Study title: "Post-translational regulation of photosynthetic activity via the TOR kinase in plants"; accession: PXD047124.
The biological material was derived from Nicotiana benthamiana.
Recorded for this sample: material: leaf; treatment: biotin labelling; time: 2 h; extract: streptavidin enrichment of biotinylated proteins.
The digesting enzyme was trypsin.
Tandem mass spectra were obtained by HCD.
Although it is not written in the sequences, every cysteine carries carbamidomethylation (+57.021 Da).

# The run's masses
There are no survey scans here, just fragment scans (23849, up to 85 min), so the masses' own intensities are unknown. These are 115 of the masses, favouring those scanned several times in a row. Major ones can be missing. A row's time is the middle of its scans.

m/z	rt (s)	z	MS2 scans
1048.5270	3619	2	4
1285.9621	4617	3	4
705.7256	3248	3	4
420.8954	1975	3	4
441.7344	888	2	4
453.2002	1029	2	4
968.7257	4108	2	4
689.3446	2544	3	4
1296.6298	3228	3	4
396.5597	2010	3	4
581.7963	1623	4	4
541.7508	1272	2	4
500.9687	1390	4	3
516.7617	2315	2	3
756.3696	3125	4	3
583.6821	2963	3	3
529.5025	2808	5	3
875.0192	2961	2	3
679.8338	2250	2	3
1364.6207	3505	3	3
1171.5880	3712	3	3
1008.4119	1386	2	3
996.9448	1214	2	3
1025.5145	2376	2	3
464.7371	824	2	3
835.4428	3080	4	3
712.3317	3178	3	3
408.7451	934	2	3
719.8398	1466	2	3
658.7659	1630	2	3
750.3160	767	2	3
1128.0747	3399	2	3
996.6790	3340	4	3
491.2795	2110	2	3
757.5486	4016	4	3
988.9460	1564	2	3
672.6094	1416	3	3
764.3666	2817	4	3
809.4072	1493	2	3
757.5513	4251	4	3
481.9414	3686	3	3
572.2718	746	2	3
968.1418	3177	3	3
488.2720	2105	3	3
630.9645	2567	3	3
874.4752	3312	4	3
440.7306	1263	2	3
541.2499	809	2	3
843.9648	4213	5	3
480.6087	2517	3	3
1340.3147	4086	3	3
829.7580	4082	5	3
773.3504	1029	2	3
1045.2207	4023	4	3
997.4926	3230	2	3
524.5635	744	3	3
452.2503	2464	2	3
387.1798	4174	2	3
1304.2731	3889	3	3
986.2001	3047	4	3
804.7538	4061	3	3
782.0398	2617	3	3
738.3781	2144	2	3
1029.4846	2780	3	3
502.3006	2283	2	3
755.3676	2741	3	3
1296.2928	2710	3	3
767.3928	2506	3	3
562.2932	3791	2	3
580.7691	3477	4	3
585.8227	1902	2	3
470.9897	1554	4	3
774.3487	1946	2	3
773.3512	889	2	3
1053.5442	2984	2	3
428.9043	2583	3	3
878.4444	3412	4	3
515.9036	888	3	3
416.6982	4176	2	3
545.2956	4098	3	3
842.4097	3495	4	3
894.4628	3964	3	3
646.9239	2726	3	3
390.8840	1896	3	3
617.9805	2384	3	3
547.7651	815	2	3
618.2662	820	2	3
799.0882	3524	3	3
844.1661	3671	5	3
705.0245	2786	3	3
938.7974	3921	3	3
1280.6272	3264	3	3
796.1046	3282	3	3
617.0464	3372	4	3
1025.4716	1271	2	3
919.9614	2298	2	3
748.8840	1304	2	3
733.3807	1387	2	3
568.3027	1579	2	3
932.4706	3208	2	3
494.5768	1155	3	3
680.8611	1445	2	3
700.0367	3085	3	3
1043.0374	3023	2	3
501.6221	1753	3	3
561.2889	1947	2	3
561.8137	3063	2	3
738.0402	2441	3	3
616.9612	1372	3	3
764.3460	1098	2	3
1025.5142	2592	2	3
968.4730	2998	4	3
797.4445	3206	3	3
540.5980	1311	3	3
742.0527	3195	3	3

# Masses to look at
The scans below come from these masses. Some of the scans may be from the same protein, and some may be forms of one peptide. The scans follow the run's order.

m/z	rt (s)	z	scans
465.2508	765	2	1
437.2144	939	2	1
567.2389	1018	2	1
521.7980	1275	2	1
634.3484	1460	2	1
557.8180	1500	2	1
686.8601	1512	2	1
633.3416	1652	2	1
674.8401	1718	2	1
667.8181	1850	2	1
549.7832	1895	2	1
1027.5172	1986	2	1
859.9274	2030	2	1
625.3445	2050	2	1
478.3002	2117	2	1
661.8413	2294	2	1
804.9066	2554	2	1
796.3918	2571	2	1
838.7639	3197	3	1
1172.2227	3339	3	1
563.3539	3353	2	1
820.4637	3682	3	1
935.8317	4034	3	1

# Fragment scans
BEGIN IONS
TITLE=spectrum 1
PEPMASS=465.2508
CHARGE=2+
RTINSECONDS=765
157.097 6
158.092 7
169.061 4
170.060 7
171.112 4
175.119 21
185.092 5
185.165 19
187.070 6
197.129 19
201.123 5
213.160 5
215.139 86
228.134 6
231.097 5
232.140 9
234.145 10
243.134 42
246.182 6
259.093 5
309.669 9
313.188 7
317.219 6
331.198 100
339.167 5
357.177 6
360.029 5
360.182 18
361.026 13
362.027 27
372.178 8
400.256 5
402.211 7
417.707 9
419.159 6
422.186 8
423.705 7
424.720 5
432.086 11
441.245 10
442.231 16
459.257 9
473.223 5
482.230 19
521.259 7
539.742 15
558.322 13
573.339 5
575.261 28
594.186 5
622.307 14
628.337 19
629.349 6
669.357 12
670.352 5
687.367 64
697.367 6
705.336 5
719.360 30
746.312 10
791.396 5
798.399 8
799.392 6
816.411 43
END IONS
Candidate: LEEVQPSK 0.99
Source protein: Coatomer subunit beta (LOC107792487, A0A1S4A0V0, Nicotiana tabacum)
Fragment ions: internal-PS-CO at 157.097, internal-PS at 185.092, a2 at 215.139, internal-VQ at 228.134, internal-EE-CO at 231.097, y2 at 234.145, b2 at 243.134, internal-EE at 259.093, y3-H2O at 313.188, y3 at 331.198, internal-EVQ-H2O at 339.167, internal-EVQ at 357.177, b3 at 372.178, y4-H2O at 441.245, y4-NH3 at 442.231, y4 at 459.257, y5 at 558.322, y6-H2O at 669.357, y6 at 687.367, y7-H2O at 798.399, y7 at 816.411

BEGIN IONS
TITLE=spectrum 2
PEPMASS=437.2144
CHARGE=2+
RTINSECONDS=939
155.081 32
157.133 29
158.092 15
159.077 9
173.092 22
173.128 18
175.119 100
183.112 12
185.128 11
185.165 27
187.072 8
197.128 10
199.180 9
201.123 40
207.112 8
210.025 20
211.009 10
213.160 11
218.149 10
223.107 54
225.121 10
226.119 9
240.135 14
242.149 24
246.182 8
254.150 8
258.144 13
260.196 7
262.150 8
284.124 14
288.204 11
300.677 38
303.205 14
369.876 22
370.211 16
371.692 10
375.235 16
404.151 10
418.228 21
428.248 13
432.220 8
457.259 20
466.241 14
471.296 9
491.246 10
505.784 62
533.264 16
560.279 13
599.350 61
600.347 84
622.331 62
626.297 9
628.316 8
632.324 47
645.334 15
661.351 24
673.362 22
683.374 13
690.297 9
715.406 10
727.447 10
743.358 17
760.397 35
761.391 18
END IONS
Candidate: SYGVYQR isolated at M+1 0.85
Source protein: Alpha-xylosidase 1-like (LOC104245254, A0A1U7YB13, Nicotiana sylvestris)
Fragment ions: y1-NH3 at 158.092, y1 at 175.119, a2 at 223.107, y3 at 466.241, y5 at 622.331

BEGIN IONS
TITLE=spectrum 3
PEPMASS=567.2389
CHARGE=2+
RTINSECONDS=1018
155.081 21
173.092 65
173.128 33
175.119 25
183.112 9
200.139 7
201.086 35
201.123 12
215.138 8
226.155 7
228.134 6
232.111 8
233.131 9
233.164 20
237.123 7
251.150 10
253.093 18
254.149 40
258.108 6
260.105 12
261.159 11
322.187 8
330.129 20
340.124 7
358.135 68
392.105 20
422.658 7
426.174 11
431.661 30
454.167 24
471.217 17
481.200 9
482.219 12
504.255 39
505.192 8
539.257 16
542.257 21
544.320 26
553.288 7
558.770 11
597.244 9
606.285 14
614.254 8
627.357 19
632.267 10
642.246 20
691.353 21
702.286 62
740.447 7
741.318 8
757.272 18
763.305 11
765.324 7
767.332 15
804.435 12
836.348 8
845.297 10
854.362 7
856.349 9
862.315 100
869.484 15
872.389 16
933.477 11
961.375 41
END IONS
Candidate: none found
A peptide near this m/z would explain some peaks: AEEIM(ox)GQAIR, 2+, precursor 567.29. Ions: y1 at 175.119, b2 at 201.086, b3 at 330.129, y5 at 544.320, y6 at 691.353, y7 at 804.435, y8 at 933.477

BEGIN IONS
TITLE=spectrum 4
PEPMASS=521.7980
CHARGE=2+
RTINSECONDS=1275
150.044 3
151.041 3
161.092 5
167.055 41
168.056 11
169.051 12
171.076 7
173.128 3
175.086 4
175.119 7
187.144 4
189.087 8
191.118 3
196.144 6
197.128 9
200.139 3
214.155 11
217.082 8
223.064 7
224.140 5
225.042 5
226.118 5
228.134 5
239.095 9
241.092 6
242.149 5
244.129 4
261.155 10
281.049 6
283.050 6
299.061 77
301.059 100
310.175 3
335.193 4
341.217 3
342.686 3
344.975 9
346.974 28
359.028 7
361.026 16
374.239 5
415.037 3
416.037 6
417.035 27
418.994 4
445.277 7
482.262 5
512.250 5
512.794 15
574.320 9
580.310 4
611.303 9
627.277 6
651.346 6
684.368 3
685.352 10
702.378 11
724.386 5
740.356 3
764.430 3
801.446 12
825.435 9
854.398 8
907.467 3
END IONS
Candidate: QLVQEALNK 0.99
Source protein: Patellin-3-like (LOC104224248, A0A1U7W6C0, Nicotiana sylvestris)
Fragment ions: a2 at 214.155, b2-H2O at 224.140, b2 at 242.149, y2-NH3 at 244.129, y2 at 261.155, b3 at 341.217, y6-H2O^2 at 342.686, y3 at 374.239, y4 at 445.277, parent-H2O^2 at 512.794, y5 at 574.320, b5-H2O at 580.310, b6-H2O at 651.346, y6-H2O at 684.368, y6-NH3 at 685.352, y6 at 702.378, b7-H2O at 764.430, y7 at 801.446

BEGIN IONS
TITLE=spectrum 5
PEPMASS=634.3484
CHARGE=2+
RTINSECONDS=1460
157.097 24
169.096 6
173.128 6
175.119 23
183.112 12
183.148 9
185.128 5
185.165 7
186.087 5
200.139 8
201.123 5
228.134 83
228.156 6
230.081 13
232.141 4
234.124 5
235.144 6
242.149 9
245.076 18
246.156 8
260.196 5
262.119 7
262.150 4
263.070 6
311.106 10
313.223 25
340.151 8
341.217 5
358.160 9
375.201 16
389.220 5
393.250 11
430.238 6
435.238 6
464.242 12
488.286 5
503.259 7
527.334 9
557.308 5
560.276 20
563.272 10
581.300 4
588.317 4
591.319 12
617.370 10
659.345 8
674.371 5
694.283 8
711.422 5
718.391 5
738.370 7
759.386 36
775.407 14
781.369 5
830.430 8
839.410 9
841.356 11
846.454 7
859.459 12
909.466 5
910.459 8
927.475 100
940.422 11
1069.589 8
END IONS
Candidate: VGALPAPVTDAEK 0.95
Source protein: a variant or close relative of N-alpha-acetyltransferase 15, NatA auxiliary subunit-like isoform X1 (LOC104228252, A0A1U7WKB3, Nicotiana sylvestris)
Fragment ions: b2 at 157.097, a3 at 200.139, b3 at 228.134, internal-GAL at 242.149, a4 at 313.223, b4 at 341.217, y9^2 at 464.242, y5 at 563.272, y7 at 759.386, y8 at 830.430, y9-H2O at 909.466, y9-NH3 at 910.459, y9 at 927.475

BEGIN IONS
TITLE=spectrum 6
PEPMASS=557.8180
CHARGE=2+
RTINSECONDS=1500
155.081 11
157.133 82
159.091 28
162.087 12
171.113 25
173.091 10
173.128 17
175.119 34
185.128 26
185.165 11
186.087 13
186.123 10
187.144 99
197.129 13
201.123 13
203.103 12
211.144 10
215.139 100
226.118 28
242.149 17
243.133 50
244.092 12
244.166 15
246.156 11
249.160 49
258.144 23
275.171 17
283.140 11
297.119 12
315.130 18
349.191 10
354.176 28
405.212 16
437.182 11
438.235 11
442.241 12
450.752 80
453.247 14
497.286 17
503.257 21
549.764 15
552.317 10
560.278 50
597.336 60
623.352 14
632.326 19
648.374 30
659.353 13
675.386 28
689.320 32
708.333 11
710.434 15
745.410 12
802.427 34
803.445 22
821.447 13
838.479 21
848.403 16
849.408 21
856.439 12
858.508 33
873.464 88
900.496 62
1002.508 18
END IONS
Candidate: TLPQQVVAMK 0.90
Source protein: Receptor-like protein 4 (LOC107831680, A0A1S4DNF7, Nicotiana tabacum)
Fragment ions: a2 at 187.144, b2-H2O at 197.129, b2 at 215.139, y3 at 349.191, internal-PQQ at 354.176, y8-NH3^2 at 442.241, y8^2 at 450.752, internal-PQQV at 453.247, internal-PQQVV at 552.317, internal-PQQVVA at 623.352, y6 at 675.386, y7 at 803.445, y8 at 900.496

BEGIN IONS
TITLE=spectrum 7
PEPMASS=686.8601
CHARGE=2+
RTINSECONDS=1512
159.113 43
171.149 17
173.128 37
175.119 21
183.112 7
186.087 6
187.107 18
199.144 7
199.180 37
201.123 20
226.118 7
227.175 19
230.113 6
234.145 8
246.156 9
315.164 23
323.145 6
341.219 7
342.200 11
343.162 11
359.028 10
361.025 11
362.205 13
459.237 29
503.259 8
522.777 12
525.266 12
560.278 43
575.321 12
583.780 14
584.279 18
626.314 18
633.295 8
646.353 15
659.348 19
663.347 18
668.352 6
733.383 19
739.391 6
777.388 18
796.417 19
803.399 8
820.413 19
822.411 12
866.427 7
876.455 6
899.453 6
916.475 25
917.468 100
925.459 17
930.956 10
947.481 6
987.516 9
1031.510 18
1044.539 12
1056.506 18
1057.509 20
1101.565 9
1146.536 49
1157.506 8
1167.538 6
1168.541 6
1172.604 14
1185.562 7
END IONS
Candidate: ILDNPSSASEALR 0.99
Source protein: a variant or close relative of 26S proteasome non-ATPase regulatory subunit 11 homolog (LOC104237578, A0A1U7XT32, Nicotiana sylvestris)
Fragment ions: y1 at 175.119, a2 at 199.180, b2 at 227.175, y6-NH3^2 at 315.164, b3 at 342.200, internal-LDN at 343.162, y9^2 at 459.237, y6 at 646.353, y7 at 733.383, y8 at 820.413, y9-H2O at 899.453, y9 at 917.468, y10 at 1031.510, y11 at 1146.536

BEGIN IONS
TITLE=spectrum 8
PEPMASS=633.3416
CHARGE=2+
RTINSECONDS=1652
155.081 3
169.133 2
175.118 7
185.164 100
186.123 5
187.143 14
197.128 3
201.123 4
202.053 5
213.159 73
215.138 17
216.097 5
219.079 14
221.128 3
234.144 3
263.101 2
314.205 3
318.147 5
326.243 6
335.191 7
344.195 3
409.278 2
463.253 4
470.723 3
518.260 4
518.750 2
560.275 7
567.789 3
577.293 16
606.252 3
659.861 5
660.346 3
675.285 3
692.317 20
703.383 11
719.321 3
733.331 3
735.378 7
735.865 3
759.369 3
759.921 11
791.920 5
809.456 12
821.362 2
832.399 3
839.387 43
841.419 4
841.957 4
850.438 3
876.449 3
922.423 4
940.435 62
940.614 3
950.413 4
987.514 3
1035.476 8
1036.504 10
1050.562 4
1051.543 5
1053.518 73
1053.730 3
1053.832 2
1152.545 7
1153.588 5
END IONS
Candidate: IVLTFDNQTSK 0.99
Source protein: Patellin-3-like (LOC104224248, A0A1U7W6C0, Nicotiana sylvestris)
Fragment ions: a2 at 185.164, internal-LT-CO at 187.143, internal-LT-H2O at 197.128, b2 at 213.159, internal-LT at 215.138, y2 at 234.144, internal-FD at 263.101, internal-VLT at 314.205, b3 at 326.243, y3 at 335.191, b4-H2O at 409.278, y4 at 463.253, y8^2 at 470.723, y9-H2O^2 at 518.260, y9-NH3^2 at 518.750, y10-H2O^2 at 567.789, y5 at 577.293, y6 at 692.317, y7 at 839.387, y8-H2O at 922.423, y8 at 940.435, y9 at 1053.518

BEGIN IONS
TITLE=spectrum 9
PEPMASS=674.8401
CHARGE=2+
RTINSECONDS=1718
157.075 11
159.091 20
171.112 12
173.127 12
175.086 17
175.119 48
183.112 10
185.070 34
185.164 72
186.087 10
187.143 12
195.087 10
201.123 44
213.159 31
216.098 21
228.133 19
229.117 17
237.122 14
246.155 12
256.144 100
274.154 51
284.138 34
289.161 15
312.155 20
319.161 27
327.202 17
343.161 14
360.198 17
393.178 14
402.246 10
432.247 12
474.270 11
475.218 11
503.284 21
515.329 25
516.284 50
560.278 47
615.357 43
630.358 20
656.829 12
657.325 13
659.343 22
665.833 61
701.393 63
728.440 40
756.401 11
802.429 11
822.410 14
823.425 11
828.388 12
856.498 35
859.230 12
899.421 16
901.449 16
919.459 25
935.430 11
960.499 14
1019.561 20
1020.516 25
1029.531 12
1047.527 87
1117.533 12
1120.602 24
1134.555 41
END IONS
Candidate: W(ox)VSGTGIEAIGDK 0.75
Source protein: Ribulose bisphosphate carboxylase/oxygenase activase 2, chloroplastic (RCA, Q40565, Nicotiana tabacum), if the peptide is right
Fragment ions: W immonium at 159.091, a1 at 175.086, internal-GTG at 216.098, a2 at 274.154, b2-H2O at 284.138, y3 at 319.161, y4 at 432.247, y5 at 503.284, parent-H2O^2 at 665.833, y8 at 802.429, b8-H2O at 828.388, b9-H2O at 899.421, y10 at 960.499, y11-H2O at 1029.531, y11 at 1047.527

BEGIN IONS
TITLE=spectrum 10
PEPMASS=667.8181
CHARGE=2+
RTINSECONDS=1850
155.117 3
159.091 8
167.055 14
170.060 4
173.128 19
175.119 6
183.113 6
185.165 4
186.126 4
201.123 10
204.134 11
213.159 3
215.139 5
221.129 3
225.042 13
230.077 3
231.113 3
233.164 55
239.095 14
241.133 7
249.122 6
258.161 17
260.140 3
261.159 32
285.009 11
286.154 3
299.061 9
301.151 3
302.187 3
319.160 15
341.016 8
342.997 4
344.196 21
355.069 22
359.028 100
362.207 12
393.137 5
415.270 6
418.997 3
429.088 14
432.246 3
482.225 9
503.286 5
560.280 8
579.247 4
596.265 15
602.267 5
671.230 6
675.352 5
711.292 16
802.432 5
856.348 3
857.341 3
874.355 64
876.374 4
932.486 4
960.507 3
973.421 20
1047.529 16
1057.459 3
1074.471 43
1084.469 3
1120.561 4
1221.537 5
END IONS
Candidate: LFTVYDNYDGK 0.99
Source protein: Receptor-like protein 4 (LOC107831680, A0A1S4DNF7, Nicotiana tabacum)
Fragment ions: internal-TV-CO at 173.128, internal-TV-H2O at 183.113, internal-TV at 201.123, y2 at 204.134, internal-FT-CO at 221.129, internal-DN at 230.077, internal-FT-H2O at 231.113, a2 at 233.164, internal-FT at 249.122, b2 at 261.159, y3-H2O at 301.151, y3 at 319.160, b3-H2O at 344.196, b3 at 362.207, internal-YDN at 393.137, y4 at 482.225, y5 at 596.265, y10-H2O^2 at 602.267, y6 at 711.292, y7-H2O at 856.348, y7 at 874.355, y8 at 973.421, y9 at 1074.471, y10 at 1221.537

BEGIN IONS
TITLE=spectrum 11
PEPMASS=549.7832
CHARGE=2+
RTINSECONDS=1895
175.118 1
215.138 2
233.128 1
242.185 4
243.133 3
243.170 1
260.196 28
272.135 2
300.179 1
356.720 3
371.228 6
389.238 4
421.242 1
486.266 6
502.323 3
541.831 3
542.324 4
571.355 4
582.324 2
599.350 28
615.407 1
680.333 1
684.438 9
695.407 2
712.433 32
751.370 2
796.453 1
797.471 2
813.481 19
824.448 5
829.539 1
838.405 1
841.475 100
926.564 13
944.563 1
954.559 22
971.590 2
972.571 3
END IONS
Candidate: FSIAYNLDR 0.90
Source protein: Vesicle-associated membrane protein 727 (LOC104220162, A0A1U7W3T1, Nicotiana sylvestris)
Fragment ions: y1 at 175.118, y2-H2O at 272.135, y5 at 680.333, y6 at 751.370

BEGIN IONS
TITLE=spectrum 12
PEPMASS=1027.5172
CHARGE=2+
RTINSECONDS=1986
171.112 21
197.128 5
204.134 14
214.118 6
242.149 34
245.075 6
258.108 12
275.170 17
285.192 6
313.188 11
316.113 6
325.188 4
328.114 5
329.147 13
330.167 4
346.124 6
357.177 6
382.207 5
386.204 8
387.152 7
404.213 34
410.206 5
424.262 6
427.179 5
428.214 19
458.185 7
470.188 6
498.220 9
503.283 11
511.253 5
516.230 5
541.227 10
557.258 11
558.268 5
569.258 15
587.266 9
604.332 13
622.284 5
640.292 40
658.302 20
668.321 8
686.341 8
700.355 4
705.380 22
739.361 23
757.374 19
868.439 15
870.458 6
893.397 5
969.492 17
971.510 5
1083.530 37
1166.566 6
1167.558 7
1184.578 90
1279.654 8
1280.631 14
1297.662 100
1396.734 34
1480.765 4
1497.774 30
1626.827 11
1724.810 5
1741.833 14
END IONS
Candidate: VAAADETVITNTYTTVEAGK 0.99
Source protein: Patellin-3-like (LOC104224248, A0A1U7W6C0, Nicotiana sylvestris)
Fragment ions: b2 at 171.112, y2 at 204.134, internal-AAA at 214.118, b3 at 242.149, internal-DE at 245.075, internal-AAD at 258.108, y3 at 275.170, a4 at 285.192, b4 at 313.188, internal-ADE at 316.113, internal-DET-H2O at 328.114, internal-AAAD at 329.147, internal-ETV at 330.167, internal-DET at 346.124, internal-VEAG at 357.177, y4-H2O at 386.204, internal-AADE at 387.152, y4 at 404.213, b5-H2O at 410.206, b5 at 428.214, y5 at 503.283, b6 at 557.258, y6 at 604.332, b7-H2O at 640.292, b7 at 658.302, y7 at 705.380, b8-H2O at 739.361, b8 at 757.374, y8 at 868.439, b9 at 870.458, y9 at 969.492, b10 at 971.510, y10 at 1083.530, y11-H2O at 1166.566, y11-NH3 at 1167.558, y11 at 1184.578, y12-H2O at 1279.654, y12-NH3 at 1280.631, y12 at 1297.662, y13 at 1396.734, y14-NH3 at 1480.765, y14 at 1497.774, y15 at 1626.827, y16-NH3 at 1724.810, y16 at 1741.833

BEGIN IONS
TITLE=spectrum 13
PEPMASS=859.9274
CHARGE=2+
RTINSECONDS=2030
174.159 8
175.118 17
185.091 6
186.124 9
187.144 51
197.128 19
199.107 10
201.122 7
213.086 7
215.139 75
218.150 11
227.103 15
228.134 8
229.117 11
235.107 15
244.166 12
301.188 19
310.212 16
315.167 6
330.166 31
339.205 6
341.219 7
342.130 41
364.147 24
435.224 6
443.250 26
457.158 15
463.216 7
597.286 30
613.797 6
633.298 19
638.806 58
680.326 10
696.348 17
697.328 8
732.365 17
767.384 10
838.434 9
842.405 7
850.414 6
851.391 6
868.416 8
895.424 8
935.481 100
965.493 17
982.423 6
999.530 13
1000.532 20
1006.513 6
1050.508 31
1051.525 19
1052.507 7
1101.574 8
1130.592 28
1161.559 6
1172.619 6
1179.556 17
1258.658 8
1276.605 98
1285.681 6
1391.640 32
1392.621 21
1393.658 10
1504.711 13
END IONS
Candidate: ITIDPEDPAAVSEYAK 0.99
Source protein: Probable ATP synthase 24 kDa subunit, mitochondrial (LOC104234860, A0A1U7XJY3, Nicotiana sylvestris)
Fragment ions: internal-DP-CO at 185.091, a2 at 187.144, b2-H2O at 197.128, internal-PE-CO at 199.107, y2-NH3 at 201.122, internal-DP at 213.086, b2 at 215.139, y2 at 218.150, internal-PE at 227.103, internal-ID at 229.117, internal-YA at 235.107, b3-H2O at 310.212, internal-TID at 330.166, internal-PAAV at 339.205, internal-DPE at 342.130, internal-EYA at 364.147, b4 at 443.250, internal-DPED at 457.158, y5 at 597.286, y12^2 at 638.806, y6 at 696.348, y7 at 767.384, y8 at 838.434, y9 at 935.481, y10 at 1050.508, y11 at 1179.556, y12 at 1276.605, y13 at 1391.640, y14 at 1504.711

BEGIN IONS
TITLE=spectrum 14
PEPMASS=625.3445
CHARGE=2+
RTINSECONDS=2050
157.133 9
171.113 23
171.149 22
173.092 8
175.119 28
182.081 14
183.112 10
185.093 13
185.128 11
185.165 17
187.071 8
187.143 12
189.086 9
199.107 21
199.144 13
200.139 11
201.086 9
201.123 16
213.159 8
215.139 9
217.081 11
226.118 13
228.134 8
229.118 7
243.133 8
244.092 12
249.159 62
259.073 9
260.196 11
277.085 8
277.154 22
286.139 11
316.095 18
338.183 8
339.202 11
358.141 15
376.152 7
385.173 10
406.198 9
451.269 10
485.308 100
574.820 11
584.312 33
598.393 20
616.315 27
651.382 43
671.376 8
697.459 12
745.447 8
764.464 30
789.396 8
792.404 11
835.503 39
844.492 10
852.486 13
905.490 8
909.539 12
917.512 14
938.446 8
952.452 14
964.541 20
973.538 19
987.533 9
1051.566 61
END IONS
Candidate: TPSEAISILYR 0.99
Source protein: 26S proteasome non-ATPase regulatory subunit 11 homolog (LOC104237578, A0A1U7XT32, Nicotiana sylvestris)
Fragment ions: a2 at 171.113, y1 at 175.119, b2 at 199.107, b3 at 286.139, y2 at 338.183, internal-PSEA at 385.173, y3 at 451.269, y10^2 at 574.820, y5 at 651.382, y6 at 764.464, y7 at 835.503, y8 at 964.541, y9 at 1051.566

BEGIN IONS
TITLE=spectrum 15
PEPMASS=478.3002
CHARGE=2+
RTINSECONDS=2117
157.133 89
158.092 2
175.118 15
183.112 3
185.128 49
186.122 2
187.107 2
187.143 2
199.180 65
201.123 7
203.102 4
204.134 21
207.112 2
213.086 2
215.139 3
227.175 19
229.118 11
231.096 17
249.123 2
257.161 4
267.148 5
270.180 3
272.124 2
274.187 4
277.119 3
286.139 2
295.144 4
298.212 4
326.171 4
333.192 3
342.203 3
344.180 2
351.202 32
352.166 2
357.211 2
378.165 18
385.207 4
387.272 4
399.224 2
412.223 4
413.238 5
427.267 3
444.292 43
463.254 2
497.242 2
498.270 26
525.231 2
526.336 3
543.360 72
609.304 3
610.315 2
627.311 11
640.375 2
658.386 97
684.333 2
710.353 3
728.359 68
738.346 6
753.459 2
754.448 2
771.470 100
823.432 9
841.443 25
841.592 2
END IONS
Candidate: ALLDVGLVR 0.99
Source protein: a variant or close relative of 60S ribosomal protein L5 (LOC104218989, A0A1U7VZU9, Nicotiana sylvestris)
Fragment ions: a2 at 157.133, y1-NH3 at 158.092, y1 at 175.118, b2 at 185.128, internal-LD-CO at 201.123, internal-LD at 229.118, y2-NH3 at 257.161, internal-VGL at 270.180, internal-DVG at 272.124, y2 at 274.187, b3 at 298.212, internal-LLD at 342.203, internal-LDVG at 385.207, y3 at 387.272, b4 at 413.238, y4-NH3 at 427.267, y4 at 444.292, y5-NH3 at 526.336, y5 at 543.360, y6-H2O at 640.375, y6 at 658.386, y7-H2O at 753.459, y7-NH3 at 754.448, y7 at 771.470
Another precursor seems to contribute: ILTEFFGK, 2+, precursor 477.77. Ions: y2 at 204.134, b2 at 227.175, y3 at 351.202, y4 at 498.270, y5 at 627.311, y6 at 728.359, y7 at 841.443

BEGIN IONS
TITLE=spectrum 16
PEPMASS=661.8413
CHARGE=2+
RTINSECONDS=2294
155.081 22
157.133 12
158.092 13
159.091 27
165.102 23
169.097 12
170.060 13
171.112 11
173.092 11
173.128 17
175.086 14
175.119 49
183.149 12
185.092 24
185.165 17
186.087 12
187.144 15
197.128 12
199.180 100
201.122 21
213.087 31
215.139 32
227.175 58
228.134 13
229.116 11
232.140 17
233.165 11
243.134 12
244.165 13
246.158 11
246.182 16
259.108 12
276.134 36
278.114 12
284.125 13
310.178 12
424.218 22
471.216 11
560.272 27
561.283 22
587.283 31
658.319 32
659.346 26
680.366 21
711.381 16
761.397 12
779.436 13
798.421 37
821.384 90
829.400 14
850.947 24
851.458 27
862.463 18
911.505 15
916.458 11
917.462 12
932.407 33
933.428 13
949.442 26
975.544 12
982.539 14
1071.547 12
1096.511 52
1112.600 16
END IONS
Candidate: LLFQYAYNYK 0.99
Source protein: Long-chain-fatty-acid--CoA ligase (LOC107819620, A0A1S4CJQ0, Nicotiana tabacum)
Fragment ions: a2 at 199.180, b2 at 227.175, y2 at 310.178, y3 at 424.218, y4 at 587.283, y5 at 658.319, y6 at 821.384, y7-NH3 at 932.407, y7 at 949.442, y8 at 1096.511

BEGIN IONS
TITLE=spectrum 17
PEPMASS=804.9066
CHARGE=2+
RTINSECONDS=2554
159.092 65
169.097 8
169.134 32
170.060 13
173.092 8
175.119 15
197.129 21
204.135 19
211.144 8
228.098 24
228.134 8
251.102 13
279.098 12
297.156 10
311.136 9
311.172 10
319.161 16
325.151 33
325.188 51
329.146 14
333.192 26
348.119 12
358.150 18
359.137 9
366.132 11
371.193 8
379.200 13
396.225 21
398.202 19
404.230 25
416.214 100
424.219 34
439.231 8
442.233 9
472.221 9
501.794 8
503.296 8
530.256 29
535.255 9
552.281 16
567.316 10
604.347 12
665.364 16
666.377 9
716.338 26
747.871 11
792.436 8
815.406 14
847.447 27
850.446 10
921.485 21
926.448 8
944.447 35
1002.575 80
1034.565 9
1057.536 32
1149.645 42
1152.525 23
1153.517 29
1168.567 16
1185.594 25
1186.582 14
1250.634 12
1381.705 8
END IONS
Candidate: LPM(ox)SEIAATINEFR isolated at M+1 0.80
Source protein: K(+) efflux antiporter 2, chloroplastic-like (LOC104219237, A0A1U7VP63, Nicotiana sylvestris), if the peptide is right
Fragment ions: y1 at 175.119, b2 at 211.144, y13^2 at 747.871, y7 at 850.446, y8 at 921.485, y9 at 1034.565, y11 at 1250.634

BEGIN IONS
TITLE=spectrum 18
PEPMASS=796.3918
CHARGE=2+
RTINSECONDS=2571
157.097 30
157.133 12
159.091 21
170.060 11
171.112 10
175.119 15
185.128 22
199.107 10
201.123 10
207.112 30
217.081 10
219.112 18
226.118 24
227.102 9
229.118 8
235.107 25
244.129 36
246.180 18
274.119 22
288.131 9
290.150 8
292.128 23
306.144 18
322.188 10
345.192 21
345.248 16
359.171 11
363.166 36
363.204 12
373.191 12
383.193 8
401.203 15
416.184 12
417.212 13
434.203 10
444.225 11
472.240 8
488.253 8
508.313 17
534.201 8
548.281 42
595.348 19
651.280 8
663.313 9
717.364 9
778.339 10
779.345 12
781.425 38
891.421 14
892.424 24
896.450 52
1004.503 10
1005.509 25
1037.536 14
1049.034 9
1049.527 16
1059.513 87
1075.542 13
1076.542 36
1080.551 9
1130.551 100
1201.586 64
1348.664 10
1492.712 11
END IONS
Candidate: VGSFAAYDWSYVVK 0.99
Source protein: Receptor-like protein 4 (LOC107831680, A0A1S4DNF7, Nicotiana tabacum)
Fragment ions: b2 at 157.097, W immonium at 159.091, internal-SF-CO at 207.112, internal-FA at 219.112, b3-H2O at 226.118, internal-SF at 235.107, b3 at 244.129, y2 at 246.180, internal-WS at 274.119, internal-SFA-H2O at 288.131, internal-FAA at 290.150, internal-GSF at 292.128, internal-SFA at 306.144, y3 at 345.248, internal-GSFA at 363.166, b4-H2O at 373.191, b5-H2O at 444.225, y4 at 508.313, y5 at 595.348, y6 at 781.425, y7 at 896.450, y8 at 1059.513, y9 at 1130.551, y10 at 1201.586, y11 at 1348.664, y13 at 1492.712

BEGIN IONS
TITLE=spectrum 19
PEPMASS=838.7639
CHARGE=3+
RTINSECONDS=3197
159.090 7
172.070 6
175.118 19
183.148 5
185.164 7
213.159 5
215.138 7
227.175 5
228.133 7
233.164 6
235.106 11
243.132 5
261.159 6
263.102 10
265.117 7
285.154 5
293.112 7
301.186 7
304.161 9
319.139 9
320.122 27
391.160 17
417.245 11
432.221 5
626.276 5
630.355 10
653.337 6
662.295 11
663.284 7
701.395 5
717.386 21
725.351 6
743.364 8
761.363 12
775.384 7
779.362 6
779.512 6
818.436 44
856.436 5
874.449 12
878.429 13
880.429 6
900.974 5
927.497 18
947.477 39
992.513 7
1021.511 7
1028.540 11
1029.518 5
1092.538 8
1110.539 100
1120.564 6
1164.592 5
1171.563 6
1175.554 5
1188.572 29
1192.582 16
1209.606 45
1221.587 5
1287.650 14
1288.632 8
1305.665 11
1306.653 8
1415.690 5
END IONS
Candidate: VSSTETGVIFGNIVYETSNVLER 0.99
Source protein: Coatomer subunit beta (LOC107792487, A0A1S4A0V0, Nicotiana tabacum)
Fragment ions: internal-GN at 172.070, y1 at 175.118, internal-VI-CO at 185.164, internal-VI at 213.159, internal-LE-CO at 215.138, internal-NI at 228.133, internal-IF-CO at 233.164, internal-LE at 243.132, internal-IF at 261.159, internal-YE-CO at 265.117, internal-GNI at 285.154, internal-YE at 293.112, y2 at 304.161, internal-FGN at 319.139, y3 at 417.245, internal-IFGN at 432.221, y5 at 630.355, y11-NH3^2 at 653.337, b7 at 662.295, y6 at 717.386, b8 at 761.363, y7 at 818.436, b9-H2O at 856.436, b9 at 874.449, y8 at 947.477, b10 at 1021.511, y9-H2O at 1092.538, y9 at 1110.539, y21^2 at 1164.592, b12-NH3 at 1175.554, b12 at 1192.582, y10 at 1209.606, b13-H2O at 1287.650, b13-NH3 at 1288.632, b13 at 1305.665

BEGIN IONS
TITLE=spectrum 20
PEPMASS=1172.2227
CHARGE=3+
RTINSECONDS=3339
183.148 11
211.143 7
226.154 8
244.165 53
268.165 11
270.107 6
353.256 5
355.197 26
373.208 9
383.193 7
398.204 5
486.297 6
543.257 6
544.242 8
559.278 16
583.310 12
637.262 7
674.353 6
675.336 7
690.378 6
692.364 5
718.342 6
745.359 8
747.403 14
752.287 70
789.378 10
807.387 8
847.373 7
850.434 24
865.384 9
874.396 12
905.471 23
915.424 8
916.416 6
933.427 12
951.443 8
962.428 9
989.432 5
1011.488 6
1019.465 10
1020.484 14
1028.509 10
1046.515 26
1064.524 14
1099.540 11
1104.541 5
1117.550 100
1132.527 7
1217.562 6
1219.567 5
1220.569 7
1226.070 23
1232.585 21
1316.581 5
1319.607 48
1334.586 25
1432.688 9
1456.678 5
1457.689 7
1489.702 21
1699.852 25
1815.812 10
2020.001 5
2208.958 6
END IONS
Candidate: QSLSYLDGSLPGDYGFDPLGLSDPDGTGGFIEPK 0.75
Fragment ions: internal-LP-CO at 183.148, internal-LP at 211.143, y2-H2O at 226.154, y2 at 244.165, internal-LPG at 268.165, internal-PGD at 270.107, y3-H2O at 355.197, y3 at 373.208, internal-LPGD at 383.193, b4-H2O at 398.204, y4 at 486.297, y11^2 at 559.278, internal-PLGLSD at 583.310, internal-PGDYGF at 637.262, b6-H2O at 674.353, b6-NH3 at 675.336, y6 at 690.378, b6 at 692.364, y15^2 at 745.359, y7 at 747.403, b7-H2O at 789.378, b7 at 807.387, b8-NH3 at 847.373, y17^2 at 850.434, y9 at 905.471, b9-H2O at 933.427, b9 at 951.443, y10 at 1020.484, b10-H2O at 1046.515, b10 at 1064.524, y11-H2O at 1099.540, y11 at 1117.550, y24-NH3^2 at 1217.562, y24^2 at 1226.070, y12 at 1232.585, b13-NH3 at 1316.581, y13 at 1319.607, y14 at 1432.688, y15 at 1489.702, y17 at 1699.852, b17 at 1815.812

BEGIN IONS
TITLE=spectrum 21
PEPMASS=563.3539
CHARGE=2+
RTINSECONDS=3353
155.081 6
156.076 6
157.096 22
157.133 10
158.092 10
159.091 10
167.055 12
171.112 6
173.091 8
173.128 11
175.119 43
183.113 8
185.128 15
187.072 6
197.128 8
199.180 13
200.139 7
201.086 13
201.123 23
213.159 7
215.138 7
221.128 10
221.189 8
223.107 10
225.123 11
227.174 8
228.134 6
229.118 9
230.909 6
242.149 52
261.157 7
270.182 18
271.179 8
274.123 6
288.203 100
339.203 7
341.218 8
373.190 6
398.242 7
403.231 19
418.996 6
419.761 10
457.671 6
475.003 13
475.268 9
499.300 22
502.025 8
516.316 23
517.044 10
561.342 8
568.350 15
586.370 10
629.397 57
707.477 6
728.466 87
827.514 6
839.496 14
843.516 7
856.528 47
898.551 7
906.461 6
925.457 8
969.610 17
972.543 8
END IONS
Candidate: GVLQVLLDLR 0.99
Source protein: Conserved oligomeric Golgi complex subunit 1 (LOC104234247, A0A1U7XGN0, Nicotiana sylvestris)
Fragment ions: b2 at 157.096, y1-NH3 at 158.092, y1 at 175.119, internal-LL-CO at 199.180, internal-QV-CO at 200.139, internal-LD-CO at 201.123, internal-VL at 213.159, internal-LL at 227.174, internal-QV at 228.134, internal-LD at 229.118, internal-LQ at 242.149, b3 at 270.182, y2-NH3 at 271.179, y2 at 288.203, internal-VLQ at 341.218, b4 at 398.242, y3 at 403.231, y7-H2O^2 at 419.761, y4 at 516.316, y5 at 629.397, y6 at 728.466, y7-NH3 at 839.496, y7 at 856.528, y8 at 969.610

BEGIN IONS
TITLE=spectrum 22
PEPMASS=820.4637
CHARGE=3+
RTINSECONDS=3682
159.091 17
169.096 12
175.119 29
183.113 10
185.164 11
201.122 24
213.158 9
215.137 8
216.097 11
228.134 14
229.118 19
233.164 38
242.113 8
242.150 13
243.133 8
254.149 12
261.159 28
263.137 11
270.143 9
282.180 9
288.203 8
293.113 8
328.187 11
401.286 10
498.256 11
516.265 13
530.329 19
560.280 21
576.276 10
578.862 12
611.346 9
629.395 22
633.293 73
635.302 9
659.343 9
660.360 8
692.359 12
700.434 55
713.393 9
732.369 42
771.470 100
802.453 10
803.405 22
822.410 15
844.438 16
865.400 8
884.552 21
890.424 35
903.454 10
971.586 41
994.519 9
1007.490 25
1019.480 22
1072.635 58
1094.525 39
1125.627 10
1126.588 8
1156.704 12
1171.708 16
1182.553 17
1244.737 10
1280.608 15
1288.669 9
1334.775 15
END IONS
Candidate: LDSTVLSQPAIYVTSLAAVEILR 0.99
Source protein: Malonyl-CoA-acyl carrier protein transacylase, mitochondrial (LOC104248364, A0A1U7YIG7, Nicotiana sylvestris)
Fragment ions: internal-PA at 169.096, y1 at 175.119, internal-VL-CO at 185.164, a2 at 201.122, internal-VL at 213.158, internal-EI-CO at 215.137, internal-SQ at 216.097, b2 at 229.118, internal-AAV at 242.150, internal-EI at 243.133, internal-YV at 263.137, internal-PAI at 282.180, y2 at 288.203, y3 at 401.286, b5-H2O at 498.256, b5 at 516.265, y4 at 530.329, y5 at 629.395, y6 at 700.434, y7 at 771.470, b8 at 844.438, y8 at 884.552, y9 at 971.586, b10-H2O at 994.519, y10 at 1072.635, y11 at 1171.708, b12 at 1288.669, y12 at 1334.775

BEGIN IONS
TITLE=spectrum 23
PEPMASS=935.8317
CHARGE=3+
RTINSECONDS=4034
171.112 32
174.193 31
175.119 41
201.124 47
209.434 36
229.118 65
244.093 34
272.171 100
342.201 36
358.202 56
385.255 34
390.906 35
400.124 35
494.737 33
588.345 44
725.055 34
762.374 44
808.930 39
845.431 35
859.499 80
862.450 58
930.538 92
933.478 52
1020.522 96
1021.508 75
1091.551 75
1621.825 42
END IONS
Candidate: DIIAQIVSASIAGDMILASAYANELPR isolated at M+3 0.90
Source protein: 60S ribosomal protein L5 (LOC104218989, A0A1U7VZU9, Nicotiana sylvestris)
Fragment ions: y1 at 175.119, a2 at 201.124, b2 at 229.118, internal-NE at 244.093, y2 at 272.171, b3 at 342.201, y3 at 385.255, y7-NH3 at 845.431, y7 at 862.450, y8 at 933.478, y9 at 1020.522, y10 at 1091.551

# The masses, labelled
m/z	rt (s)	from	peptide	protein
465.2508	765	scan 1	LEEVQPSK	Coatomer subunit beta (A0A1S4A0V0)
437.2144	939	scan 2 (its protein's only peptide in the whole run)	SYGVYQR isolated at M+1	Alpha-xylosidase 1-like (A0A1U7YB13) (rests on one peptide)
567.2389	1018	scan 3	no label	-
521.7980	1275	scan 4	QLVQEALNK	Patellin-3-like (A0A1U7W6C0)
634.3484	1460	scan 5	VGALPAPVTDAEK	a variant or close relative of N-alpha-acetyltransferase 15, NatA auxiliary subunit-like isoform X1 (A0A1U7WKB3)
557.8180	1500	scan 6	TLPQQVVAMK	Receptor-like protein 4 (A0A1S4DNF7)
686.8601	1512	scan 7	ILDNPSSASEALR	a variant or close relative of 26S proteasome non-ATPase regulatory subunit 11 homolog (A0A1U7XT32)
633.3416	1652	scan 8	IVLTFDNQTSK	Patellin-3-like (A0A1U7W6C0)
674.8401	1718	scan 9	W(ox)VSGTGIEAIGDK (uncertain)	RCA, if the peptide is right
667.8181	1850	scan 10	LFTVYDNYDGK	Receptor-like protein 4 (A0A1S4DNF7)
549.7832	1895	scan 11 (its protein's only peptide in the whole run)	FSIAYNLDR	Vesicle-associated membrane protein 727 (A0A1U7W3T1) (rests on one peptide)
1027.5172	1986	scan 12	VAAADETVITNTYTTVEAGK	Patellin-3-like (A0A1U7W6C0)
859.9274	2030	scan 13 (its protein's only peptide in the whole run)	ITIDPEDPAAVSEYAK	Probable ATP synthase 24 kDa subunit, mitochondrial (A0A1U7XJY3) (rests on one peptide)
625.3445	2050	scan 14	TPSEAISILYR	26S proteasome non-ATPase regulatory subunit 11 homolog (A0A1U7XT32)
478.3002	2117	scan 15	ALLDVGLVR	a variant or close relative of 60S ribosomal protein L5 (A0A1U7VZU9)
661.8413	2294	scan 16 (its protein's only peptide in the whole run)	LLFQYAYNYK	Long-chain-fatty-acid--CoA ligase (A0A1S4CJQ0) (rests on one peptide)
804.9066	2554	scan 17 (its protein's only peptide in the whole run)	LPM(ox)SEIAATINEFR isolated at M+1 (uncertain)	K(+) efflux antiporter 2, chloroplastic-like (A0A1U7VP63), if the peptide is right (rests on one peptide)
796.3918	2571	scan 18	VGSFAAYDWSYVVK	Receptor-like protein 4 (A0A1S4DNF7)
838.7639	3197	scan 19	VSSTETGVIFGNIVYETSNVLER	Coatomer subunit beta (A0A1S4A0V0)
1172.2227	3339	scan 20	QSLSYLDGSLPGDYGFDPLGLSDPDGTGGFIEPK (uncertain)	-
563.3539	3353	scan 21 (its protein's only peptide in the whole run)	GVLQVLLDLR	Conserved oligomeric Golgi complex subunit 1 (A0A1U7XGN0) (rests on one peptide)
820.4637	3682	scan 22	LDSTVLSQPAIYVTSLAAVEILR	Malonyl-CoA-acyl carrier protein transacylase, mitochondrial (A0A1U7YIG7)
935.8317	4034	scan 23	DIIAQIVSASIAGDMILASAYANELPR isolated at M+3	60S ribosomal protein L5 (A0A1U7VZU9)

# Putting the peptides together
- Scans 1 and 19: 2 peptides of Coatomer subunit beta (LOC107792487, A0A1S4A0V0, Nicotiana tabacum). These scans cover residues 573-580 and 793-815 of its 980 residues.
- Scans 4, 8 and 12: 3 peptides of Patellin-3-like (LOC104224248, A0A1U7W6C0, Nicotiana sylvestris). These scans cover residues 98-106 and 587-617 of its 631 residues.
- Scans 6, 10 and 18: 3 peptides of Receptor-like protein 4 (LOC107831680, A0A1S4DNF7, Nicotiana tabacum). These scans cover residues 101-111, 327-340 and 375-384 of its 628 residues.
- Scans 7 and 14: 2 peptides of 26S proteasome non-ATPase regulatory subunit 11 homolog (LOC104237578, A0A1U7XT32, Nicotiana sylvestris) or of its close relatives.
- Scans 15 and 23: 2 peptides of 60S ribosomal protein L5 (LOC104218989, A0A1U7VZU9, Nicotiana sylvestris) or of its close relatives.